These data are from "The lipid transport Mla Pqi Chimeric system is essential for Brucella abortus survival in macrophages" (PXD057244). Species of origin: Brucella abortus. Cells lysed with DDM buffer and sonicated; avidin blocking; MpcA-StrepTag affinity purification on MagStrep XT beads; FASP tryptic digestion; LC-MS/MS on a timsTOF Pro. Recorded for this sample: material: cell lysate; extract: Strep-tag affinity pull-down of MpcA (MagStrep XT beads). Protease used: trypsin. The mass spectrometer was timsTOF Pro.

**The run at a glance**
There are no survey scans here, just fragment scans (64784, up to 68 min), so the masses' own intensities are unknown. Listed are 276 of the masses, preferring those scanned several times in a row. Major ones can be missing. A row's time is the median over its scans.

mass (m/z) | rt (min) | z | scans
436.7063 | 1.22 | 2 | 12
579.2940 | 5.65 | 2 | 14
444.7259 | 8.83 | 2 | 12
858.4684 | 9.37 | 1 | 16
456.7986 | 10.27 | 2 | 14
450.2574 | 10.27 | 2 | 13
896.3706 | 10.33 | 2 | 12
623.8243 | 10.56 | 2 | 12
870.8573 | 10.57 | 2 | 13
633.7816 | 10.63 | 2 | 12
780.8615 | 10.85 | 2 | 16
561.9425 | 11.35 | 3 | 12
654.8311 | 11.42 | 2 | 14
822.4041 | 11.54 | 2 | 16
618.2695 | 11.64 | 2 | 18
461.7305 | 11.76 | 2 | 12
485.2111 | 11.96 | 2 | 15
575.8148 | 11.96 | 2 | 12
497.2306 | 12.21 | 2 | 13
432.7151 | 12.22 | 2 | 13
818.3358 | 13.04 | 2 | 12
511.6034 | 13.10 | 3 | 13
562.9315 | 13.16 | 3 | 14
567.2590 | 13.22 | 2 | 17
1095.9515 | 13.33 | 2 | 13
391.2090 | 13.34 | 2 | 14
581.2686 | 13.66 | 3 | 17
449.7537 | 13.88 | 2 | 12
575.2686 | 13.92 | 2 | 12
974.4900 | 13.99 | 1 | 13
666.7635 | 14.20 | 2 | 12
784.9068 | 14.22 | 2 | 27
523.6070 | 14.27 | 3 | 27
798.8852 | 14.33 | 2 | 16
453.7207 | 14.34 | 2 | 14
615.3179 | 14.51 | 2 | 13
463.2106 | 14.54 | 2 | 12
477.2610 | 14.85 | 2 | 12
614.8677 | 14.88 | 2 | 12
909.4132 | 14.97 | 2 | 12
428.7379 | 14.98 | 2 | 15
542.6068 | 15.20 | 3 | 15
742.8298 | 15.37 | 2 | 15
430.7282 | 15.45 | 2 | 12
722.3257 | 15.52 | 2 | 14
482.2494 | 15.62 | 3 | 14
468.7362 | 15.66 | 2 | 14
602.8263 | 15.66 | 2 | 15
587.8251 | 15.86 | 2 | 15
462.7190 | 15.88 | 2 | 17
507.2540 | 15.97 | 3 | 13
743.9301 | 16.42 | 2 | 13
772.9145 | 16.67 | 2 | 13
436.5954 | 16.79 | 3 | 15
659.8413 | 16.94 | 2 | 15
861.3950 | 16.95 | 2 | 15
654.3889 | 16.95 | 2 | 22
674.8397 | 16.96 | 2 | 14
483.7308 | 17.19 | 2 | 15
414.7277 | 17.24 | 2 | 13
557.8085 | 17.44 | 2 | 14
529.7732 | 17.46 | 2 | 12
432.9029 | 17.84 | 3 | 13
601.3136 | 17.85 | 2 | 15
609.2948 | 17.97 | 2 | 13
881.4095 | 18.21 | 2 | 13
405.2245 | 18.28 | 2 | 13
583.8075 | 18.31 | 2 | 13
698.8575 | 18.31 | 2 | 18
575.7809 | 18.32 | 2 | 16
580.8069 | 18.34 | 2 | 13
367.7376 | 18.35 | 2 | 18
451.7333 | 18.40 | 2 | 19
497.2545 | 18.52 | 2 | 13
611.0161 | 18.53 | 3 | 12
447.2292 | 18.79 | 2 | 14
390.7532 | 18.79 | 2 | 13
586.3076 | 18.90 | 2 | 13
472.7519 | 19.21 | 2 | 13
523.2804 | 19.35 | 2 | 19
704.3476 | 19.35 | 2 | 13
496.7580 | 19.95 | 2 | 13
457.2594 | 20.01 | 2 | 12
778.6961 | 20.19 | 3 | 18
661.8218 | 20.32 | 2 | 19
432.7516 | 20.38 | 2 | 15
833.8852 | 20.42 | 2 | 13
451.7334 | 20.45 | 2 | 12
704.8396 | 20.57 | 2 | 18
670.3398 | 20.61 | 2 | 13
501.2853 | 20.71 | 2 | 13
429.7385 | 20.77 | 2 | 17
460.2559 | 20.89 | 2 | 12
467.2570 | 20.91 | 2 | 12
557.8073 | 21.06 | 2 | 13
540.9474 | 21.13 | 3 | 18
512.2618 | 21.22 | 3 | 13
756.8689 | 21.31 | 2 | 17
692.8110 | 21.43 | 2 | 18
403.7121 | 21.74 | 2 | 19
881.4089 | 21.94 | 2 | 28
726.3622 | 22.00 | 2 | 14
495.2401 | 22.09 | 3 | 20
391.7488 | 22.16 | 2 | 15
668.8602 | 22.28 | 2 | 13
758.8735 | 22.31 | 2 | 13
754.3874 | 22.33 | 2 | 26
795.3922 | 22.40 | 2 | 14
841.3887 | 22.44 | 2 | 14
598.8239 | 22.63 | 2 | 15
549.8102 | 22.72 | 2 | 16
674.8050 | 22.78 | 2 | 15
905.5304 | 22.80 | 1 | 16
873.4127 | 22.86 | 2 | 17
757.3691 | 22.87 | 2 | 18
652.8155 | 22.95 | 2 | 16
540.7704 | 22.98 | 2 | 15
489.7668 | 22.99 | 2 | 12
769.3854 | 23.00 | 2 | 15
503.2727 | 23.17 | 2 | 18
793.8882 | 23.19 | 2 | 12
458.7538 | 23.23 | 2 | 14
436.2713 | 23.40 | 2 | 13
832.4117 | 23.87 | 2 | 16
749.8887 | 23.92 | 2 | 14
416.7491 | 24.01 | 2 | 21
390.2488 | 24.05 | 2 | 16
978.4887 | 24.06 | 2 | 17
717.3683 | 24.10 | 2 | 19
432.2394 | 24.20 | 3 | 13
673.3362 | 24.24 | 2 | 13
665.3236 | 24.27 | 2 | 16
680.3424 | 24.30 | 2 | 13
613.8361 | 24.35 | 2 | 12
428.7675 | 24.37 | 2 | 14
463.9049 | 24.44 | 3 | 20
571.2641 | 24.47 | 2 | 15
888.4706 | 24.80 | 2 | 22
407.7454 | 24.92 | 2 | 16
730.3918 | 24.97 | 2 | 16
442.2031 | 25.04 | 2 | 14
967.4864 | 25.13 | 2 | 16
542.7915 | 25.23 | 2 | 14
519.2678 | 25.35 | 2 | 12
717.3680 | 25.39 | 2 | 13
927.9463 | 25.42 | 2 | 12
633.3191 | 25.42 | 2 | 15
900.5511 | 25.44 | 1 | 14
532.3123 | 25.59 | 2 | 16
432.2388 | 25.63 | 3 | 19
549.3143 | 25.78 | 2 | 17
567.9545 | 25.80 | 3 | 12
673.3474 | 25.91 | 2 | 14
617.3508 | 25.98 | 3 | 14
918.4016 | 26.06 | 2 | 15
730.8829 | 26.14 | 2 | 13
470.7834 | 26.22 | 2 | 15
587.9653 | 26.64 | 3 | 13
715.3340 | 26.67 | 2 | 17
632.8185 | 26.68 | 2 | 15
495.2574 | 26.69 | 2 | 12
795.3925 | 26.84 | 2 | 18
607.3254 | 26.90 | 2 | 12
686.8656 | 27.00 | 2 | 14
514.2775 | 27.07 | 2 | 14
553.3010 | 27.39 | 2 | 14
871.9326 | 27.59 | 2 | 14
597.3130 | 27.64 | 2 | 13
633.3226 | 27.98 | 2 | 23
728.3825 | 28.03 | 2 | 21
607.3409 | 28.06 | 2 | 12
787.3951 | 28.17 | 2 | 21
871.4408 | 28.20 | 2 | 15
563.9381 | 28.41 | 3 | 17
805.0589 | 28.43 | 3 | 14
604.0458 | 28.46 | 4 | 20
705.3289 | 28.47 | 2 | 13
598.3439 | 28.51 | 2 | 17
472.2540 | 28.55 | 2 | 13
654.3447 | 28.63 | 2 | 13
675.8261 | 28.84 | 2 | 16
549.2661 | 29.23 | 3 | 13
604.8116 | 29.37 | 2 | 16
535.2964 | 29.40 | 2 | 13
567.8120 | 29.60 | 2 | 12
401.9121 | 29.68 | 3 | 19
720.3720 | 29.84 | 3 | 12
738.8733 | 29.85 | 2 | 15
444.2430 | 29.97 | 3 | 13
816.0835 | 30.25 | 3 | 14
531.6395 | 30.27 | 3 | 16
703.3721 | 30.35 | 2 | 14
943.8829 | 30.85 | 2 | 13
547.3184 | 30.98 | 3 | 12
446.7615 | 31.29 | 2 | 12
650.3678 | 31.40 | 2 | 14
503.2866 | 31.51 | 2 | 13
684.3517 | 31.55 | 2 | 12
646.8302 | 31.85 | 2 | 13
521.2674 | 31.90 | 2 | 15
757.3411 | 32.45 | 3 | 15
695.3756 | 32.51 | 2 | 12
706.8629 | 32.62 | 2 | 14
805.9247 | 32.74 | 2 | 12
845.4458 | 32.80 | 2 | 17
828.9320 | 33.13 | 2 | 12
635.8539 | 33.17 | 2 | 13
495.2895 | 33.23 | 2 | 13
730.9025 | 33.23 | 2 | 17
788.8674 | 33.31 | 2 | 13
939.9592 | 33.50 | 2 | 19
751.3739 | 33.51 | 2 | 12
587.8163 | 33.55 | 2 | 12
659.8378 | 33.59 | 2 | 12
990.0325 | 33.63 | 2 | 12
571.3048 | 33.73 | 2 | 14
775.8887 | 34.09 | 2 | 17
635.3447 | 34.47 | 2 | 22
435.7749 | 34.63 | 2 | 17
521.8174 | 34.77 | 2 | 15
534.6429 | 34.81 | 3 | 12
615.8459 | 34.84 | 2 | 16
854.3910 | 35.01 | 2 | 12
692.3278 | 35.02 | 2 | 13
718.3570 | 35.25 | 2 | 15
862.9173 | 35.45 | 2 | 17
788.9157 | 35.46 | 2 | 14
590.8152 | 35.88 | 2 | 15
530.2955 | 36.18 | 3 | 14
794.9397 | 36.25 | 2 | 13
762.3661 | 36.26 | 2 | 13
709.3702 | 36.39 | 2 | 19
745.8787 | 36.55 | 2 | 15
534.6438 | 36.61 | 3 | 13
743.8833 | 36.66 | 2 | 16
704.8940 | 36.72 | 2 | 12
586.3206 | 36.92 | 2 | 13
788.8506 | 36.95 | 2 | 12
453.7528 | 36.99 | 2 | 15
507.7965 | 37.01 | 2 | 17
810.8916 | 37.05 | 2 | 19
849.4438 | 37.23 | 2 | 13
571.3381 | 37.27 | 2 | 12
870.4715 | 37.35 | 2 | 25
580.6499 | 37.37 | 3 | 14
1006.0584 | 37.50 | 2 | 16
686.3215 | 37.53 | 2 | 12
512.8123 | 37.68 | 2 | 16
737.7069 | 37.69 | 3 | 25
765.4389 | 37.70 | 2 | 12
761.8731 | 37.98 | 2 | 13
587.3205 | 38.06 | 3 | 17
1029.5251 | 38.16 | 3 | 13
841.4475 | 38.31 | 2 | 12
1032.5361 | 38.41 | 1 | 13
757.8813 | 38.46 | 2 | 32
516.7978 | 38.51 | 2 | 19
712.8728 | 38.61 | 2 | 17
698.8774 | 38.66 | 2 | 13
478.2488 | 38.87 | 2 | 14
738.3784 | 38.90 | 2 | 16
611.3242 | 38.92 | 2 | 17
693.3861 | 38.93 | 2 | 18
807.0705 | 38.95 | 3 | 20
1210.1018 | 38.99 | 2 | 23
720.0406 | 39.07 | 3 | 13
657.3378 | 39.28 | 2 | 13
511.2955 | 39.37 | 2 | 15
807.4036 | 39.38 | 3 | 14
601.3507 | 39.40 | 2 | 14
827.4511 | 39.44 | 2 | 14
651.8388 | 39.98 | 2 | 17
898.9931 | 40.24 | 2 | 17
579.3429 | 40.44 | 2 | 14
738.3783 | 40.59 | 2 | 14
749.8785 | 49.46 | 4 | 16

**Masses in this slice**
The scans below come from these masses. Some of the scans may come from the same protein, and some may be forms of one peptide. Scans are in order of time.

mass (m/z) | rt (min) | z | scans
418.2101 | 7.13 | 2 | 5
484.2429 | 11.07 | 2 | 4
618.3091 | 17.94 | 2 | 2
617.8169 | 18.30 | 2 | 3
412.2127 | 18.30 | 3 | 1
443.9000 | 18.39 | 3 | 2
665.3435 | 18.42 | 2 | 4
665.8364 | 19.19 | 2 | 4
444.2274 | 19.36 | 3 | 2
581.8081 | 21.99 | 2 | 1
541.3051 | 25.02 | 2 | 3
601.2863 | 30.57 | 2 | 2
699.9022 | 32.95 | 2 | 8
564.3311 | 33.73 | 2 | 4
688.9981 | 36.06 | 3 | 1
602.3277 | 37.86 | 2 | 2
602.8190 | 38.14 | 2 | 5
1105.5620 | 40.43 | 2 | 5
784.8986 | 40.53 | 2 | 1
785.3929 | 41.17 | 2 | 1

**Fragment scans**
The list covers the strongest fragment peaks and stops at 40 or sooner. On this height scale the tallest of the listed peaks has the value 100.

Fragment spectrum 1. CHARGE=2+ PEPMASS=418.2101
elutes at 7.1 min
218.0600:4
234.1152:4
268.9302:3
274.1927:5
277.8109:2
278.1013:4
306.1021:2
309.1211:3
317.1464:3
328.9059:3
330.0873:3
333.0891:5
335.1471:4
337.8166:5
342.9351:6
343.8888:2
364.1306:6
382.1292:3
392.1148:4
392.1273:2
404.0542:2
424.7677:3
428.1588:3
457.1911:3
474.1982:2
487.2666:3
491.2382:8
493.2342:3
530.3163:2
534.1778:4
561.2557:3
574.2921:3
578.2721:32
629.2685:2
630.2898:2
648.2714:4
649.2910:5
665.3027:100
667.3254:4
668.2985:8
Match: AVSSGC[Carbamidomethyl]VR (99%)
Source protein: L,D-TPase catalytic domain-containing protein (BruAb1_0586, Q57EH0)
Fragment assignments: int(GC[Carbamidomethyl]) 218.0600 | y2 274.1927 | y4 491.2382 | y5-NH3 561.2557 | y5 578.2721 | y6-NH3 648.2714 | y6 665.3027

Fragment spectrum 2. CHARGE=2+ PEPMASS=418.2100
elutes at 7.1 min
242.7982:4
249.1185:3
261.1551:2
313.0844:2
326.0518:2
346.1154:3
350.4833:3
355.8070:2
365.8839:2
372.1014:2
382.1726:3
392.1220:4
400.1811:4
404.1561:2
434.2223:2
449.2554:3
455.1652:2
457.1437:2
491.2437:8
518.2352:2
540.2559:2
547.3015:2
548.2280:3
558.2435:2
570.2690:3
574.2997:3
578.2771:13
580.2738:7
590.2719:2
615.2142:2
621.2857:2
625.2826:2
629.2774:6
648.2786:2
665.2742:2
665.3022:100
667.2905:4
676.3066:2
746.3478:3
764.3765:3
The same precursor as scan 1 and at about the same time. The peaks in common include scan 1's y4, y5 and y6.
Match: AVSSGC[Carbamidomethyl]VR (99%)
Source protein: L,D-TPase catalytic domain-containing protein (BruAb1_0586, Q57EH0)
Fragment assignments: y3 434.2223 | y4 491.2437 | y5 578.2771 | y6-NH3 648.2786 | y6 665.3022 | y7 764.3765

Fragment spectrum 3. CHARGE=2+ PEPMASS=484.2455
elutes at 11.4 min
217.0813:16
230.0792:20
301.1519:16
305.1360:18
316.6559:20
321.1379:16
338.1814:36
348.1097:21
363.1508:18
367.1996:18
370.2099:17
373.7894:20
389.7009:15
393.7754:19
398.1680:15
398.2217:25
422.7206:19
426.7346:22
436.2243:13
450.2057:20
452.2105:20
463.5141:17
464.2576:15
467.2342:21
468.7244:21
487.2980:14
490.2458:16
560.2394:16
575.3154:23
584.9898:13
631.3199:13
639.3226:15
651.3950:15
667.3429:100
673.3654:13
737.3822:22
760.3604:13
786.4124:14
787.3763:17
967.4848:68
Match: DGKDTLYR (95%)
Source protein: L,D-TPase catalytic domain-containing protein (BruAb1_0586, Q57EH0)
Fragment assignments: b3 301.1519 | y2 338.1814 | b4-H2O 398.1680 | y6++ 398.2217 | y7++ 426.7346 | y5 667.3429 | precursor 967.4848

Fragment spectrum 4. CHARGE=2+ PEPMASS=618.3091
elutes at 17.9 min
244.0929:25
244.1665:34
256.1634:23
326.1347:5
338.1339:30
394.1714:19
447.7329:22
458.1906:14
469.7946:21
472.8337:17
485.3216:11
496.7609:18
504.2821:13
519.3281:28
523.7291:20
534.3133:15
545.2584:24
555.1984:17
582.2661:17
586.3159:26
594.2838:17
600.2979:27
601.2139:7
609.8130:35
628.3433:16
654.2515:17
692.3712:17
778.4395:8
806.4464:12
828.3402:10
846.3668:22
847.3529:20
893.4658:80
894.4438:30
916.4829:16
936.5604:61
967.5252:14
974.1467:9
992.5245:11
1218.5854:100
Match: QDVN[Deamidated]C[Carbamidomethyl]VFKPK (99%)
Source protein: DUF992 domain-containing protein (BruAb1_0727, Q57E32)
Fragment assignments: b2 244.0929 | y2 244.1665 | b3-NH3 326.1347 | b4 458.1906 | y8++ 496.7609 | y4 519.3281 | b9++ 545.2584 | y6 778.4395 | y7 893.4658 | y8 992.5245

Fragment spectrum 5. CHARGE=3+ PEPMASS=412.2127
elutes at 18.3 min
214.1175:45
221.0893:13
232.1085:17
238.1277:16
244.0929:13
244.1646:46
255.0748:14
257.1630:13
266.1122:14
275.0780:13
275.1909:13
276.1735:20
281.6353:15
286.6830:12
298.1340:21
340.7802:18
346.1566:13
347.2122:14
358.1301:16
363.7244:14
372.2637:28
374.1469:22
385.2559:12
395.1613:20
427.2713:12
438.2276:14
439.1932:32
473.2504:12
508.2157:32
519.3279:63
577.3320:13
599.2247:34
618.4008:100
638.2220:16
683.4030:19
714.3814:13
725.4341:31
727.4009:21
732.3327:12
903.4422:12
Against scan 4, this peptide measures about 0.99 Da lighter. Shared peaks include scan 4's b2, y2 and y4.
Match: QDVNC[Carbamidomethyl]VFKPK (99%)
Source protein: DUF992 domain-containing protein (BruAb1_0727, Q57E32)
Fragment assignments: b2 244.0929 | y2 244.1646 | y3 372.2637 | int(VNC[Carbamidomethyl]) 374.1469 | y7-NH3++ 438.2276 | b4-H2O 439.1932 | y4 519.3279 | b5-H2O 599.2247 | y5 618.4008

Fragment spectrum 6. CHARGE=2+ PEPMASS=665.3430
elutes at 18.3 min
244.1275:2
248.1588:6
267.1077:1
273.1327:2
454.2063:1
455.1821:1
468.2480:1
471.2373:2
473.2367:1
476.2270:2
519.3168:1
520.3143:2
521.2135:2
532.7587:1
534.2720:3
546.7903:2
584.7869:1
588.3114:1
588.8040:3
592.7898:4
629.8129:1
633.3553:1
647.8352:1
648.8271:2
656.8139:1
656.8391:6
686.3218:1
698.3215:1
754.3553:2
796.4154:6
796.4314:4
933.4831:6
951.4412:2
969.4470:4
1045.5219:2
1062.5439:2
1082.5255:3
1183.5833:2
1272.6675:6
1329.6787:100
Match: GPLEHYNGTITK (99%)
Source protein: DUF992 domain-containing protein (BruAb1_0727, Q57E32)
Fragment assignments: y2 248.1588 | b9-H2O++ 476.2270 | y5 519.3168 | b10-H2O++ 532.7587 | b5 534.2720 | y10++ 588.3114 | y6 633.3553 | precursor-NH3++ 656.8391 | int(PLEHYN) 754.3553 | y7 796.4154 | y8 933.4831 | b9-H2O 951.4412 | b9 969.4470 | b10 1082.5255 | b11 1183.5833 | y11 1272.6675 | precursor 1329.6787

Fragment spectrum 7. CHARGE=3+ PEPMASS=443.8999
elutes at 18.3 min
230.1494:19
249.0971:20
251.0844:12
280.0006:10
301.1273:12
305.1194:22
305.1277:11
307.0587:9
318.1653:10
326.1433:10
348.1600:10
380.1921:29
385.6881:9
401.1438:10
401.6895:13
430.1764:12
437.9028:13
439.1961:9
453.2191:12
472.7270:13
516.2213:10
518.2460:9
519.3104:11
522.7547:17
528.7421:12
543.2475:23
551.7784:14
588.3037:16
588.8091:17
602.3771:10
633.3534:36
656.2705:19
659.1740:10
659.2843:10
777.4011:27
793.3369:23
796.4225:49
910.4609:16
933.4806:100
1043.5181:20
The same neutral mass as scan 6, at another charge and at about the same time. The peaks in common include scan 6's y5, y6, y7, y8 and y10++.
Match: GPLEHYNGTITK (90%)
Source protein: DUF992 domain-containing protein (BruAb1_0727, Q57E32)
Fragment assignments: y2-H2O 230.1494 | int(LEH) 380.1921 | y5 519.3104 | y9-H2O++ 522.7547 | y10++ 588.3037 | y10++ isotope 588.8091 | y6 633.3534 | y7 796.4225 | y8 933.4806

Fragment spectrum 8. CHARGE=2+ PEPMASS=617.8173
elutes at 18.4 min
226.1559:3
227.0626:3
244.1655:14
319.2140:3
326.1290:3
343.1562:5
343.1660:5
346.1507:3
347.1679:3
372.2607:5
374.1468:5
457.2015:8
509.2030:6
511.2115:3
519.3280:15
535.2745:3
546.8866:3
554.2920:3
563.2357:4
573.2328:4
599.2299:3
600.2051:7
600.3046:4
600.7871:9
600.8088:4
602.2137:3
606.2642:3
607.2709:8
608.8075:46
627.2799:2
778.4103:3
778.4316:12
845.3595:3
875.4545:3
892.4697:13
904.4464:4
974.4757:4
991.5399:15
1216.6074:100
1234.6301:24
Same neutral mass as scan 5, in a different charge state and at about the same time. Recurring here: that scan's y2, y3 and y4.
Match: QDVNC[Carbamidomethyl]VFKPK (99%)
Source protein: DUF992 domain-containing protein (BruAb1_0727, Q57E32)
Fragment assignments: y2-H2O 226.1559 | b2-NH3 227.0626 | y2 244.1655 | b3 343.1660 | y3 372.2607 | int(VNC[Carbamidomethyl]) 374.1468 | b4 457.2015 | y4 519.3280 | b5-H2O 599.2299 | b5-NH3 600.2051 | precursor-H2O++ 608.8075 | y6 778.4316 | b7-H2O 845.3595 | y7-NH3 875.4545 | y7 892.4697 | y8 991.5399 | precursor 1234.6301

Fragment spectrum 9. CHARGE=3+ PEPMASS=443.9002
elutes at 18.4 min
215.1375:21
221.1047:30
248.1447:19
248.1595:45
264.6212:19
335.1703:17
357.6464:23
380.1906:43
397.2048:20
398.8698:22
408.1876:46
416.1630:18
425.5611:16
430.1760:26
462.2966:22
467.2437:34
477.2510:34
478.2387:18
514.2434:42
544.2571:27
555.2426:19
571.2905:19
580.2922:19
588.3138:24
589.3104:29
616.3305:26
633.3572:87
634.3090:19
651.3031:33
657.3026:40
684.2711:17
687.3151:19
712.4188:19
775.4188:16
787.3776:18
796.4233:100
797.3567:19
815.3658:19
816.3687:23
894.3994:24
The same precursor as scan 7 and at about the same time. Recurring here: scan 7's y6, y7 and y10++.
Match: GPLEHYNGTITK (99%)
Source protein: DUF992 domain-containing protein (BruAb1_0727, Q57E32)
Fragment assignments: y2 248.1595 | int(LEH) 380.1906 | b4 397.2048 | int(EHY) 430.1760 | y4 462.2966 | y8++ 467.2437 | y10++ 588.3138 | y6-NH3 616.3305 | y6 633.3572 | y7 796.4233

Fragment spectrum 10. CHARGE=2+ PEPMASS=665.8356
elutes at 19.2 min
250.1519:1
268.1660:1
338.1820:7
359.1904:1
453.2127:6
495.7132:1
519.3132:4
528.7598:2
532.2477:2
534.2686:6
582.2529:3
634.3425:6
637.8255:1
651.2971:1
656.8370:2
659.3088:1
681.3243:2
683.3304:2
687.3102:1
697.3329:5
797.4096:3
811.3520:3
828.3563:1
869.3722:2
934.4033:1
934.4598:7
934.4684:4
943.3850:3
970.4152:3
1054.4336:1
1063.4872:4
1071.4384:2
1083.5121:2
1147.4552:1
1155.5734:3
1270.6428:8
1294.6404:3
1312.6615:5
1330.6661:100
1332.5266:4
Compared with scan 7, the neutral mass is about 0.98 Da heavier. Shared peaks include that scan's y5. Moved by the same mass: scan 7's y6 to 634.3425, y7 to 797.4096, y8 to 934.4598.
Match: GPLEHYN[Deamidated]GTITK (99%)
Source protein: DUF992 domain-containing protein (BruAb1_0727, Q57E32)
Fragment assignments: b3-H2O 250.1519 | b3 268.1660 | y5 519.3132 | y9++ 532.2477 | b5 534.2686 | y6 634.3425 | precursor-H2O++ 656.8370 | b6 697.3329 | y7 797.4096 | b8 869.3722 | y8 934.4598 | b9 970.4152 | y9 1063.4872 | b10 1083.5121 | precursor 1330.6661

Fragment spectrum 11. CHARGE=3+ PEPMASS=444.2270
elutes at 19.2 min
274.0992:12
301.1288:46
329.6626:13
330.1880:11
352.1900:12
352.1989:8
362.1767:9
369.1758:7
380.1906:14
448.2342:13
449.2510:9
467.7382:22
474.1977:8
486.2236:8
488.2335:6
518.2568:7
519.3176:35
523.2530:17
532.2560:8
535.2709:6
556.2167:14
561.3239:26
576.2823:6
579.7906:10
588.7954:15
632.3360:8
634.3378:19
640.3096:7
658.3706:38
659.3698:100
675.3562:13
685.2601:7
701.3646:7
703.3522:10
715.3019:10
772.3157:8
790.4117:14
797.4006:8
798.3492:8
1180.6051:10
Same neutral mass as scan 10, in a different charge state and at about the same time. Shared peaks include scan 10's y5, y6, y7 and y9++.
Match: GPLEHYN[Deamidated]GTITK (99%)
Source protein: DUF992 domain-containing protein (BruAb1_0727, Q57E32)
Fragment assignments: int(LEH) 380.1906 | y8++ 467.7382 | y5 519.3176 | y9-H2O++ 523.2530 | y9++ 532.2560 | y10-H2O++ 579.7906 | y10++ 588.7954 | y6 634.3378 | int(PLEHY) 640.3096 | y7 797.4006

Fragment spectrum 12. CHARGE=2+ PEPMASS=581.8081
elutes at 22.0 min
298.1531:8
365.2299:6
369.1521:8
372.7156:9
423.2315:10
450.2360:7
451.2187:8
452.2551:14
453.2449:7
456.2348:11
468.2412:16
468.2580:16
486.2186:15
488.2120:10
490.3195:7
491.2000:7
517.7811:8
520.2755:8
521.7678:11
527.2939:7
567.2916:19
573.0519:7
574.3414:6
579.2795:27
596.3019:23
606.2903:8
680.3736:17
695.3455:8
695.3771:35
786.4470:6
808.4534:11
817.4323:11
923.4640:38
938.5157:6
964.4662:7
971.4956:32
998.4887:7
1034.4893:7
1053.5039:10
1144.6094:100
Match: QPELVQYSAK (99%)
Source protein: L,D-TPase catalytic domain-containing protein (BruAb1_0586, Q57EH0)
Fragment assignments: b4-H2O 450.2360 | b4-NH3 451.2187 | b4 468.2412 | y9++ 517.7811 | y5-NH3 579.2795 | y5 596.3019 | b6 695.3771 | y7 808.4534 | b9-H2O 998.4887

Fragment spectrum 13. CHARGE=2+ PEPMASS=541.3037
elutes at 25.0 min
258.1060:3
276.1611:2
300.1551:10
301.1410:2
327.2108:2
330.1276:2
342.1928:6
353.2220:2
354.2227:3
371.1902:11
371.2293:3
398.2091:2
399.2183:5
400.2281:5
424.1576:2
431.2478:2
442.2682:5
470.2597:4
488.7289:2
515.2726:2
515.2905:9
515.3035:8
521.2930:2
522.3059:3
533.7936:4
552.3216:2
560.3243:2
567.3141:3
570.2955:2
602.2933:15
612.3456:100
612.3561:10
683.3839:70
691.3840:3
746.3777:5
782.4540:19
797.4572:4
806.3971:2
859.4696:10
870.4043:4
Match: ADLVAPPVSGR (80%)
Source protein: DUF992 domain-containing protein (BruAb1_0727, Q57E32), if the peptide is right
Fragment assignments: b3 300.1551 | y7++ 342.1928 | a4 371.2293 | b4 399.2183 | y4-H2O 400.2281 | a5 442.2682 | b5 470.2597 | y5 515.2905 | b6 567.3141 | y6 612.3456 | y7 683.3839 | y8 782.4540

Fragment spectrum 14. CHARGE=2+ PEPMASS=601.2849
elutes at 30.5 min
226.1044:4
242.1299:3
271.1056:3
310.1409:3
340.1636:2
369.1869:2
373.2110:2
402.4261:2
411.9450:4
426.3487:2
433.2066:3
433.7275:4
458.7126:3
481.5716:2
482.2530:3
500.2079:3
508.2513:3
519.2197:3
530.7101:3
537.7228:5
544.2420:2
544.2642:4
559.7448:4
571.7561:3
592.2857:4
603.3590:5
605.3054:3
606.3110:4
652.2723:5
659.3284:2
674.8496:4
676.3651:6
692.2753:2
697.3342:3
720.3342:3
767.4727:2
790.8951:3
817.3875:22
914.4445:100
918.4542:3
Match: WTPPDEMVAR (99%)
Source protein: L,D-TPase catalytic domain-containing protein (BruAb1_0586, Q57EH0)
Fragment assignments: int(PPD) 310.1409 | y9++ 508.2513 | precursor-H2O++ 592.2857 | y5 605.3054 | y6 720.3342 | y7 817.3875 | y8 914.4445

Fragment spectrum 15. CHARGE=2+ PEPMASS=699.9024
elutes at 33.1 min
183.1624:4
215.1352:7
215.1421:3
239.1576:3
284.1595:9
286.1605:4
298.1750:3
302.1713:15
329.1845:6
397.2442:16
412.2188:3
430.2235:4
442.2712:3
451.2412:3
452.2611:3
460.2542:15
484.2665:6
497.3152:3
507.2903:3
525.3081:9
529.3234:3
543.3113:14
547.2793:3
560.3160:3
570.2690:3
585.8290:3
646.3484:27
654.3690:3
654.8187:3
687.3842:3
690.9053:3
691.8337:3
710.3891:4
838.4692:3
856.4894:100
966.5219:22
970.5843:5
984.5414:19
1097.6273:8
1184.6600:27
Match: TISLQPISVQGQK (99%)
Source protein: DUF992 domain-containing protein (BruAb1_0727, Q57E32)
Fragment assignments: b2 215.1421 | b3-H2O 284.1595 | int(PIS) 298.1750 | b3 302.1713 | b4-H2O 397.2442 | y4 460.2542 | y9-NH3++ 484.2665 | b5-H2O 525.3081 | b5 543.3113 | y6 646.3484 | precursor-H2O++ 690.9053 | y8-H2O 838.4692 | y8 856.4894 | y9-H2O 966.5219 | y9 984.5414 | y10 1097.6273 | y11 1184.6600

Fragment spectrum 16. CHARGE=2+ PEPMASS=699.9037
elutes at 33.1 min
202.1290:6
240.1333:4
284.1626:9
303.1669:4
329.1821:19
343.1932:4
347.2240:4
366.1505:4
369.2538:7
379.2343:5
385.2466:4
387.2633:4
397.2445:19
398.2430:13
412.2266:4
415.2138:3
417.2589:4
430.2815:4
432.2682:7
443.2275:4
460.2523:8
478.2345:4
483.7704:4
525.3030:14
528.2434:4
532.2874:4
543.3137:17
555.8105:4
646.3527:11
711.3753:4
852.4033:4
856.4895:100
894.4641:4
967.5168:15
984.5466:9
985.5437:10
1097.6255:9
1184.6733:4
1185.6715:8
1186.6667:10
Same precursor as scan 15 and at about the same time. Recurring here: that scan's b5, y4, y6, y8, y9, y10 and y11.
Match: TISLQPISVQGQK (99%)
Source protein: DUF992 domain-containing protein (BruAb1_0727, Q57E32)
Fragment assignments: b3-H2O 284.1626 | int(SLQ) 329.1821 | b4-H2O 397.2445 | y4-NH3 443.2275 | y4 460.2523 | y9-H2O++ 483.7704 | b5-H2O 525.3030 | b5 543.3137 | y6 646.3527 | y8 856.4895 | y9-NH3 967.5168 | y9 984.5466 | y9 isotope 985.5437 | y10 1097.6255 | y11 1184.6733

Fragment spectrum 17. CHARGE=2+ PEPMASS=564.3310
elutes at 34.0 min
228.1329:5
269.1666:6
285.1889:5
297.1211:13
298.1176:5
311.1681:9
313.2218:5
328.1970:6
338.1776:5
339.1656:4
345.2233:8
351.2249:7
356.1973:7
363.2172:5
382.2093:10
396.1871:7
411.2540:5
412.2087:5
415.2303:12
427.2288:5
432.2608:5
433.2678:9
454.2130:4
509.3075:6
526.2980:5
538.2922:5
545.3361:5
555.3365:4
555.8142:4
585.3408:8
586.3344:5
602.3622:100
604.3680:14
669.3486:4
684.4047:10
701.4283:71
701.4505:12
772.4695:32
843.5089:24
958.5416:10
Match: GLNAAVGISGLR (99%)
Source protein: DUF992 domain-containing protein (BruAb1_0727, Q57E32)
Fragment assignments: int(LN) 228.1329 | y3-NH3 328.1970 | b4-H2O 338.1776 | b4-NH3 339.1656 | y3 345.2233 | y7++ 351.2249 | b4 356.1973 | y4-NH3 415.2303 | b5 427.2288 | y4 432.2608 | b6 526.2980 | y5 545.3361 | precursor-NH3++ 555.8142 | y6-NH3 585.3408 | y6 602.3622 | y7-NH3 684.4047 | y7 701.4283 | y8 772.4695 | y9 843.5089

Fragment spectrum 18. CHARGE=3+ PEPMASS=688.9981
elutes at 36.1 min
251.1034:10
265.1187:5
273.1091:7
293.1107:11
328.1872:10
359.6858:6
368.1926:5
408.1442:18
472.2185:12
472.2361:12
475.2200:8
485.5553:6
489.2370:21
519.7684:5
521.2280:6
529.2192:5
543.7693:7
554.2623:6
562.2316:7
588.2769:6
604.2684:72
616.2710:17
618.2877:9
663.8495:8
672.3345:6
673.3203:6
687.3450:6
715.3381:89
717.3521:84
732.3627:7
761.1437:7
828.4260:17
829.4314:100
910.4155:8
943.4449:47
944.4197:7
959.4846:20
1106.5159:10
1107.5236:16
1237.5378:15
Match: no peptide assigned

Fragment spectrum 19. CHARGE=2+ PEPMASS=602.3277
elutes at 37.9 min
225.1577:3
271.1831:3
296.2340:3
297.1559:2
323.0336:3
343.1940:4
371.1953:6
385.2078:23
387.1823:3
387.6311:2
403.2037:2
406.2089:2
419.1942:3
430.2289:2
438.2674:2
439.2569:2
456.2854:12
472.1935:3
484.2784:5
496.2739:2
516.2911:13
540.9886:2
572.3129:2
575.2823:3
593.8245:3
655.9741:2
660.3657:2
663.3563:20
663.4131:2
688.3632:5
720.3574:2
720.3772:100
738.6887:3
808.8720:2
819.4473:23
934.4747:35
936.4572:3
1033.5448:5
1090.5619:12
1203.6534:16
Match: IGVDVGFINGGR (99%)
Source protein: DUF992 domain-containing protein (BruAb1_0727, Q57E32)
Fragment assignments: int(GVDV) 371.1953 | b4 385.2078 | y4 403.2037 | int(DVGF) 419.1942 | b5 484.2784 | y5 516.2911 | y6 663.3563 | b7 688.3632 | y7 720.3772 | y8 819.4473 | y9 934.4747 | y10 1033.5448 | y11 1090.5619 | precursor 1203.6534

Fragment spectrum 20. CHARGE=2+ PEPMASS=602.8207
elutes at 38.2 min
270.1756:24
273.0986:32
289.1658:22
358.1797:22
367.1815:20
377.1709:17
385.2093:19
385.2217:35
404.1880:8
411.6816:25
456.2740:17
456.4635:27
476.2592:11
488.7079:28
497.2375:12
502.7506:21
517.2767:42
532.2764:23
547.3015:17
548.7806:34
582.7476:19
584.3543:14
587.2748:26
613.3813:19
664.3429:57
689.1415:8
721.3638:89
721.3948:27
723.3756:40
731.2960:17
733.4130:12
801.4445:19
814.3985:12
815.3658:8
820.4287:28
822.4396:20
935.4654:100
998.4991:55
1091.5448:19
Against scan 19, the neutral mass is about 0.99 Da heavier. The peaks in common include scan 19's b4. Shifted by that mass: that scan's y4 to 404.1880, y5 to 517.2767, y6 to 664.3429, y7 to 721.3638, y8 to 820.4287.
Match: IGVDVGFIN[Deamidated]GGR (98%)
Source protein: DUF992 domain-containing protein (BruAb1_0727, Q57E32)
Fragment assignments: y3 289.1658 | b4 385.2093 | y4 404.1880 | y5 517.2767 | y6 664.3429 | y7 721.3638 | b8 801.4445 | y8 820.4287 | y9 935.4654 | y11 1091.5448

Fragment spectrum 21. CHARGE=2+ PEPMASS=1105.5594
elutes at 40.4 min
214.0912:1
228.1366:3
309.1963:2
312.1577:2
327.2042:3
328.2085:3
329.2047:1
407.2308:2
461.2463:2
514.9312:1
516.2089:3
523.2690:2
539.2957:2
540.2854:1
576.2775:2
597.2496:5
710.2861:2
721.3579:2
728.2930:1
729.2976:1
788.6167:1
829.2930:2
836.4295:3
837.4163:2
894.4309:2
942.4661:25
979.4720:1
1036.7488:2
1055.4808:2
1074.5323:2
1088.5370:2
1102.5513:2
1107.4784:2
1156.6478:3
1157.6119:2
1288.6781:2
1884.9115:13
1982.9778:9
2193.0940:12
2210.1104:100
Match: QVVPDPTGEMPGTIVIDTANR (90%)
Source protein: L,D-TPase catalytic domain-containing protein (BruAb1_0586, Q57EH0)
Fragment assignments: b2 228.1366 | b3-H2O 309.1963 | int(VPD) 312.1577 | b3 327.2042 | b4-NH3 407.2308 | y4 461.2463 | b5 539.2957 | y5 576.2775 | y16++ 836.4295 | y18++ 942.4661 | y11 1156.6478 | y19 1982.9778

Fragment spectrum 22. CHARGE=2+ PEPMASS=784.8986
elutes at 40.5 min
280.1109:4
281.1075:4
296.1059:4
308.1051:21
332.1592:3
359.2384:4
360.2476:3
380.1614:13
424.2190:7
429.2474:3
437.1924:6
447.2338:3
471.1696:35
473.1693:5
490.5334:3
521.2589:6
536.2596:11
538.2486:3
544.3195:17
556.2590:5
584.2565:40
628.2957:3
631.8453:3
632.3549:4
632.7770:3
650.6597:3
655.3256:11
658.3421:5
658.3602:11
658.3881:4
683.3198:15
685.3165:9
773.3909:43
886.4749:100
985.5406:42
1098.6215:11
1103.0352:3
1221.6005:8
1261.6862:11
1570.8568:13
Match: FC[Carbamidomethyl]YLVLDNGQALR (99%)
Source protein: L,D-TPase catalytic domain-containing protein (BruAb1_0586, Q57EH0)
Fragment assignments: a2 280.1109 | b2 308.1051 | y3 359.2384 | b3 471.1696 | y5 544.3195 | a4 556.2590 | b4 584.2565 | a5 655.3256 | y6 658.3602 | b5 683.3198 | y7 773.3909 | y8 886.4749 | y9 985.5406 | y10 1098.6215 | y11 1261.6862

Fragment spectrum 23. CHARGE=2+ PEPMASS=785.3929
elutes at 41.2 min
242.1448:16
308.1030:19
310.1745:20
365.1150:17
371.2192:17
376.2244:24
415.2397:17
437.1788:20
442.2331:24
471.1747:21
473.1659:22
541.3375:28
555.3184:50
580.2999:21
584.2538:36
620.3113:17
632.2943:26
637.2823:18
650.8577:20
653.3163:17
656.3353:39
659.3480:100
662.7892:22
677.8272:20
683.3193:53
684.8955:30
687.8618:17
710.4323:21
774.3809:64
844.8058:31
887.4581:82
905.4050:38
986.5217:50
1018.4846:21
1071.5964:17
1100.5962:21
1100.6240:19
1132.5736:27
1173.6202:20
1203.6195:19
Against scan 22, the neutral mass is about 0.99 Da heavier. Recurring here: scan 22's b2, b3, b4 and b5. Shifted by that mass: that scan's y6 to 659.3480, y7 to 774.3809, y8 to 887.4581, y9 to 986.5217.
Match: FC[Carbamidomethyl]YLVLDN[Deamidated]GQALR (80%); or FC[Carbamidomethyl]YLVLDNGQ[Deamidated]ALR (10%)
Source protein: L,D-TPase catalytic domain-containing protein (BruAb1_0586, Q57EH0)
Fragment assignments (first sequence): b2 308.1030 | int(YLV) 376.2244 | b3 471.1747 | b4 584.2538 | y6 659.3480 | b5 683.3193 | y7 774.3809 | y8 887.4581 | y9 986.5217

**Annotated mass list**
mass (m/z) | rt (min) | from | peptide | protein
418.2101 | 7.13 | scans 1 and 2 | AVSSGC[Carbamidomethyl]VR | L,D-TPase catalytic domain-containing protein (Q57EH0)
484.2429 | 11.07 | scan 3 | DGKDTLYR | L,D-TPase catalytic domain-containing protein (Q57EH0)
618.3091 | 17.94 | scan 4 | QDVN[Deamidated]C[Carbamidomethyl]VFKPK | DUF992 domain-containing protein (Q57E32)
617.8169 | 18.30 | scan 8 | QDVNC[Carbamidomethyl]VFKPK | DUF992 domain-containing protein (Q57E32)
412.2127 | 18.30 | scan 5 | QDVNC[Carbamidomethyl]VFKPK | DUF992 domain-containing protein (Q57E32)
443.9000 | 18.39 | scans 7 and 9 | GPLEHYNGTITK | DUF992 domain-containing protein (Q57E32)
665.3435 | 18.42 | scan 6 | GPLEHYNGTITK | DUF992 domain-containing protein (Q57E32)
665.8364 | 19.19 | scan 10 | GPLEHYN[Deamidated]GTITK | DUF992 domain-containing protein (Q57E32)
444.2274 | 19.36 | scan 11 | GPLEHYN[Deamidated]GTITK | DUF992 domain-containing protein (Q57E32)
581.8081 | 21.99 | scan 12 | QPELVQYSAK | L,D-TPase catalytic domain-containing protein (Q57EH0)
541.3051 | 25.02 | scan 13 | ADLVAPPVSGR (uncertain) | DUF992 domain-containing protein (Q57E32), if the peptide is right
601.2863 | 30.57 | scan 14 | WTPPDEMVAR | L,D-TPase catalytic domain-containing protein (Q57EH0)
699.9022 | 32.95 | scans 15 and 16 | TISLQPISVQGQK | DUF992 domain-containing protein (Q57E32)
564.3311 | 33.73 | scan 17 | GLNAAVGISGLR | DUF992 domain-containing protein (Q57E32)
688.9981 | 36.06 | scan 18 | unlabelled | -
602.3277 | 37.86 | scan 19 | IGVDVGFINGGR | DUF992 domain-containing protein (Q57E32)
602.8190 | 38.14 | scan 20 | IGVDVGFIN[Deamidated]GGR | DUF992 domain-containing protein (Q57E32)
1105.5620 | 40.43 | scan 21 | QVVPDPTGEMPGTIVIDTANR | L,D-TPase catalytic domain-containing protein (Q57EH0)
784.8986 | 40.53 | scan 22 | FC[Carbamidomethyl]YLVLDNGQALR | L,D-TPase catalytic domain-containing protein (Q57EH0)
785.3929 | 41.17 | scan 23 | FC[Carbamidomethyl]YLVLDN[Deamidated]GQALR (site uncertain) | L,D-TPase catalytic domain-containing protein (Q57EH0)

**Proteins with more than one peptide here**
- Scans 1, 2, 3, 12, 14, 21, 22 and 23: 6 peptides of L,D-TPase catalytic domain-containing protein (BruAb1_0586, Q57EH0). These scans cover residues 88-121, 148-167, 189-196 and 209-216 of its 238 residues.
- Scans 4, 5, 6, 7, 8, 9, 10, 11, 15, 16, 17, 19 and 20: 5 peptides of DUF992 domain-containing protein (BruAb1_0727, Q57E32). These scans cover residues 64-73, 77-100 and 145-169 of its 174 residues. Scan 13 may belong here too.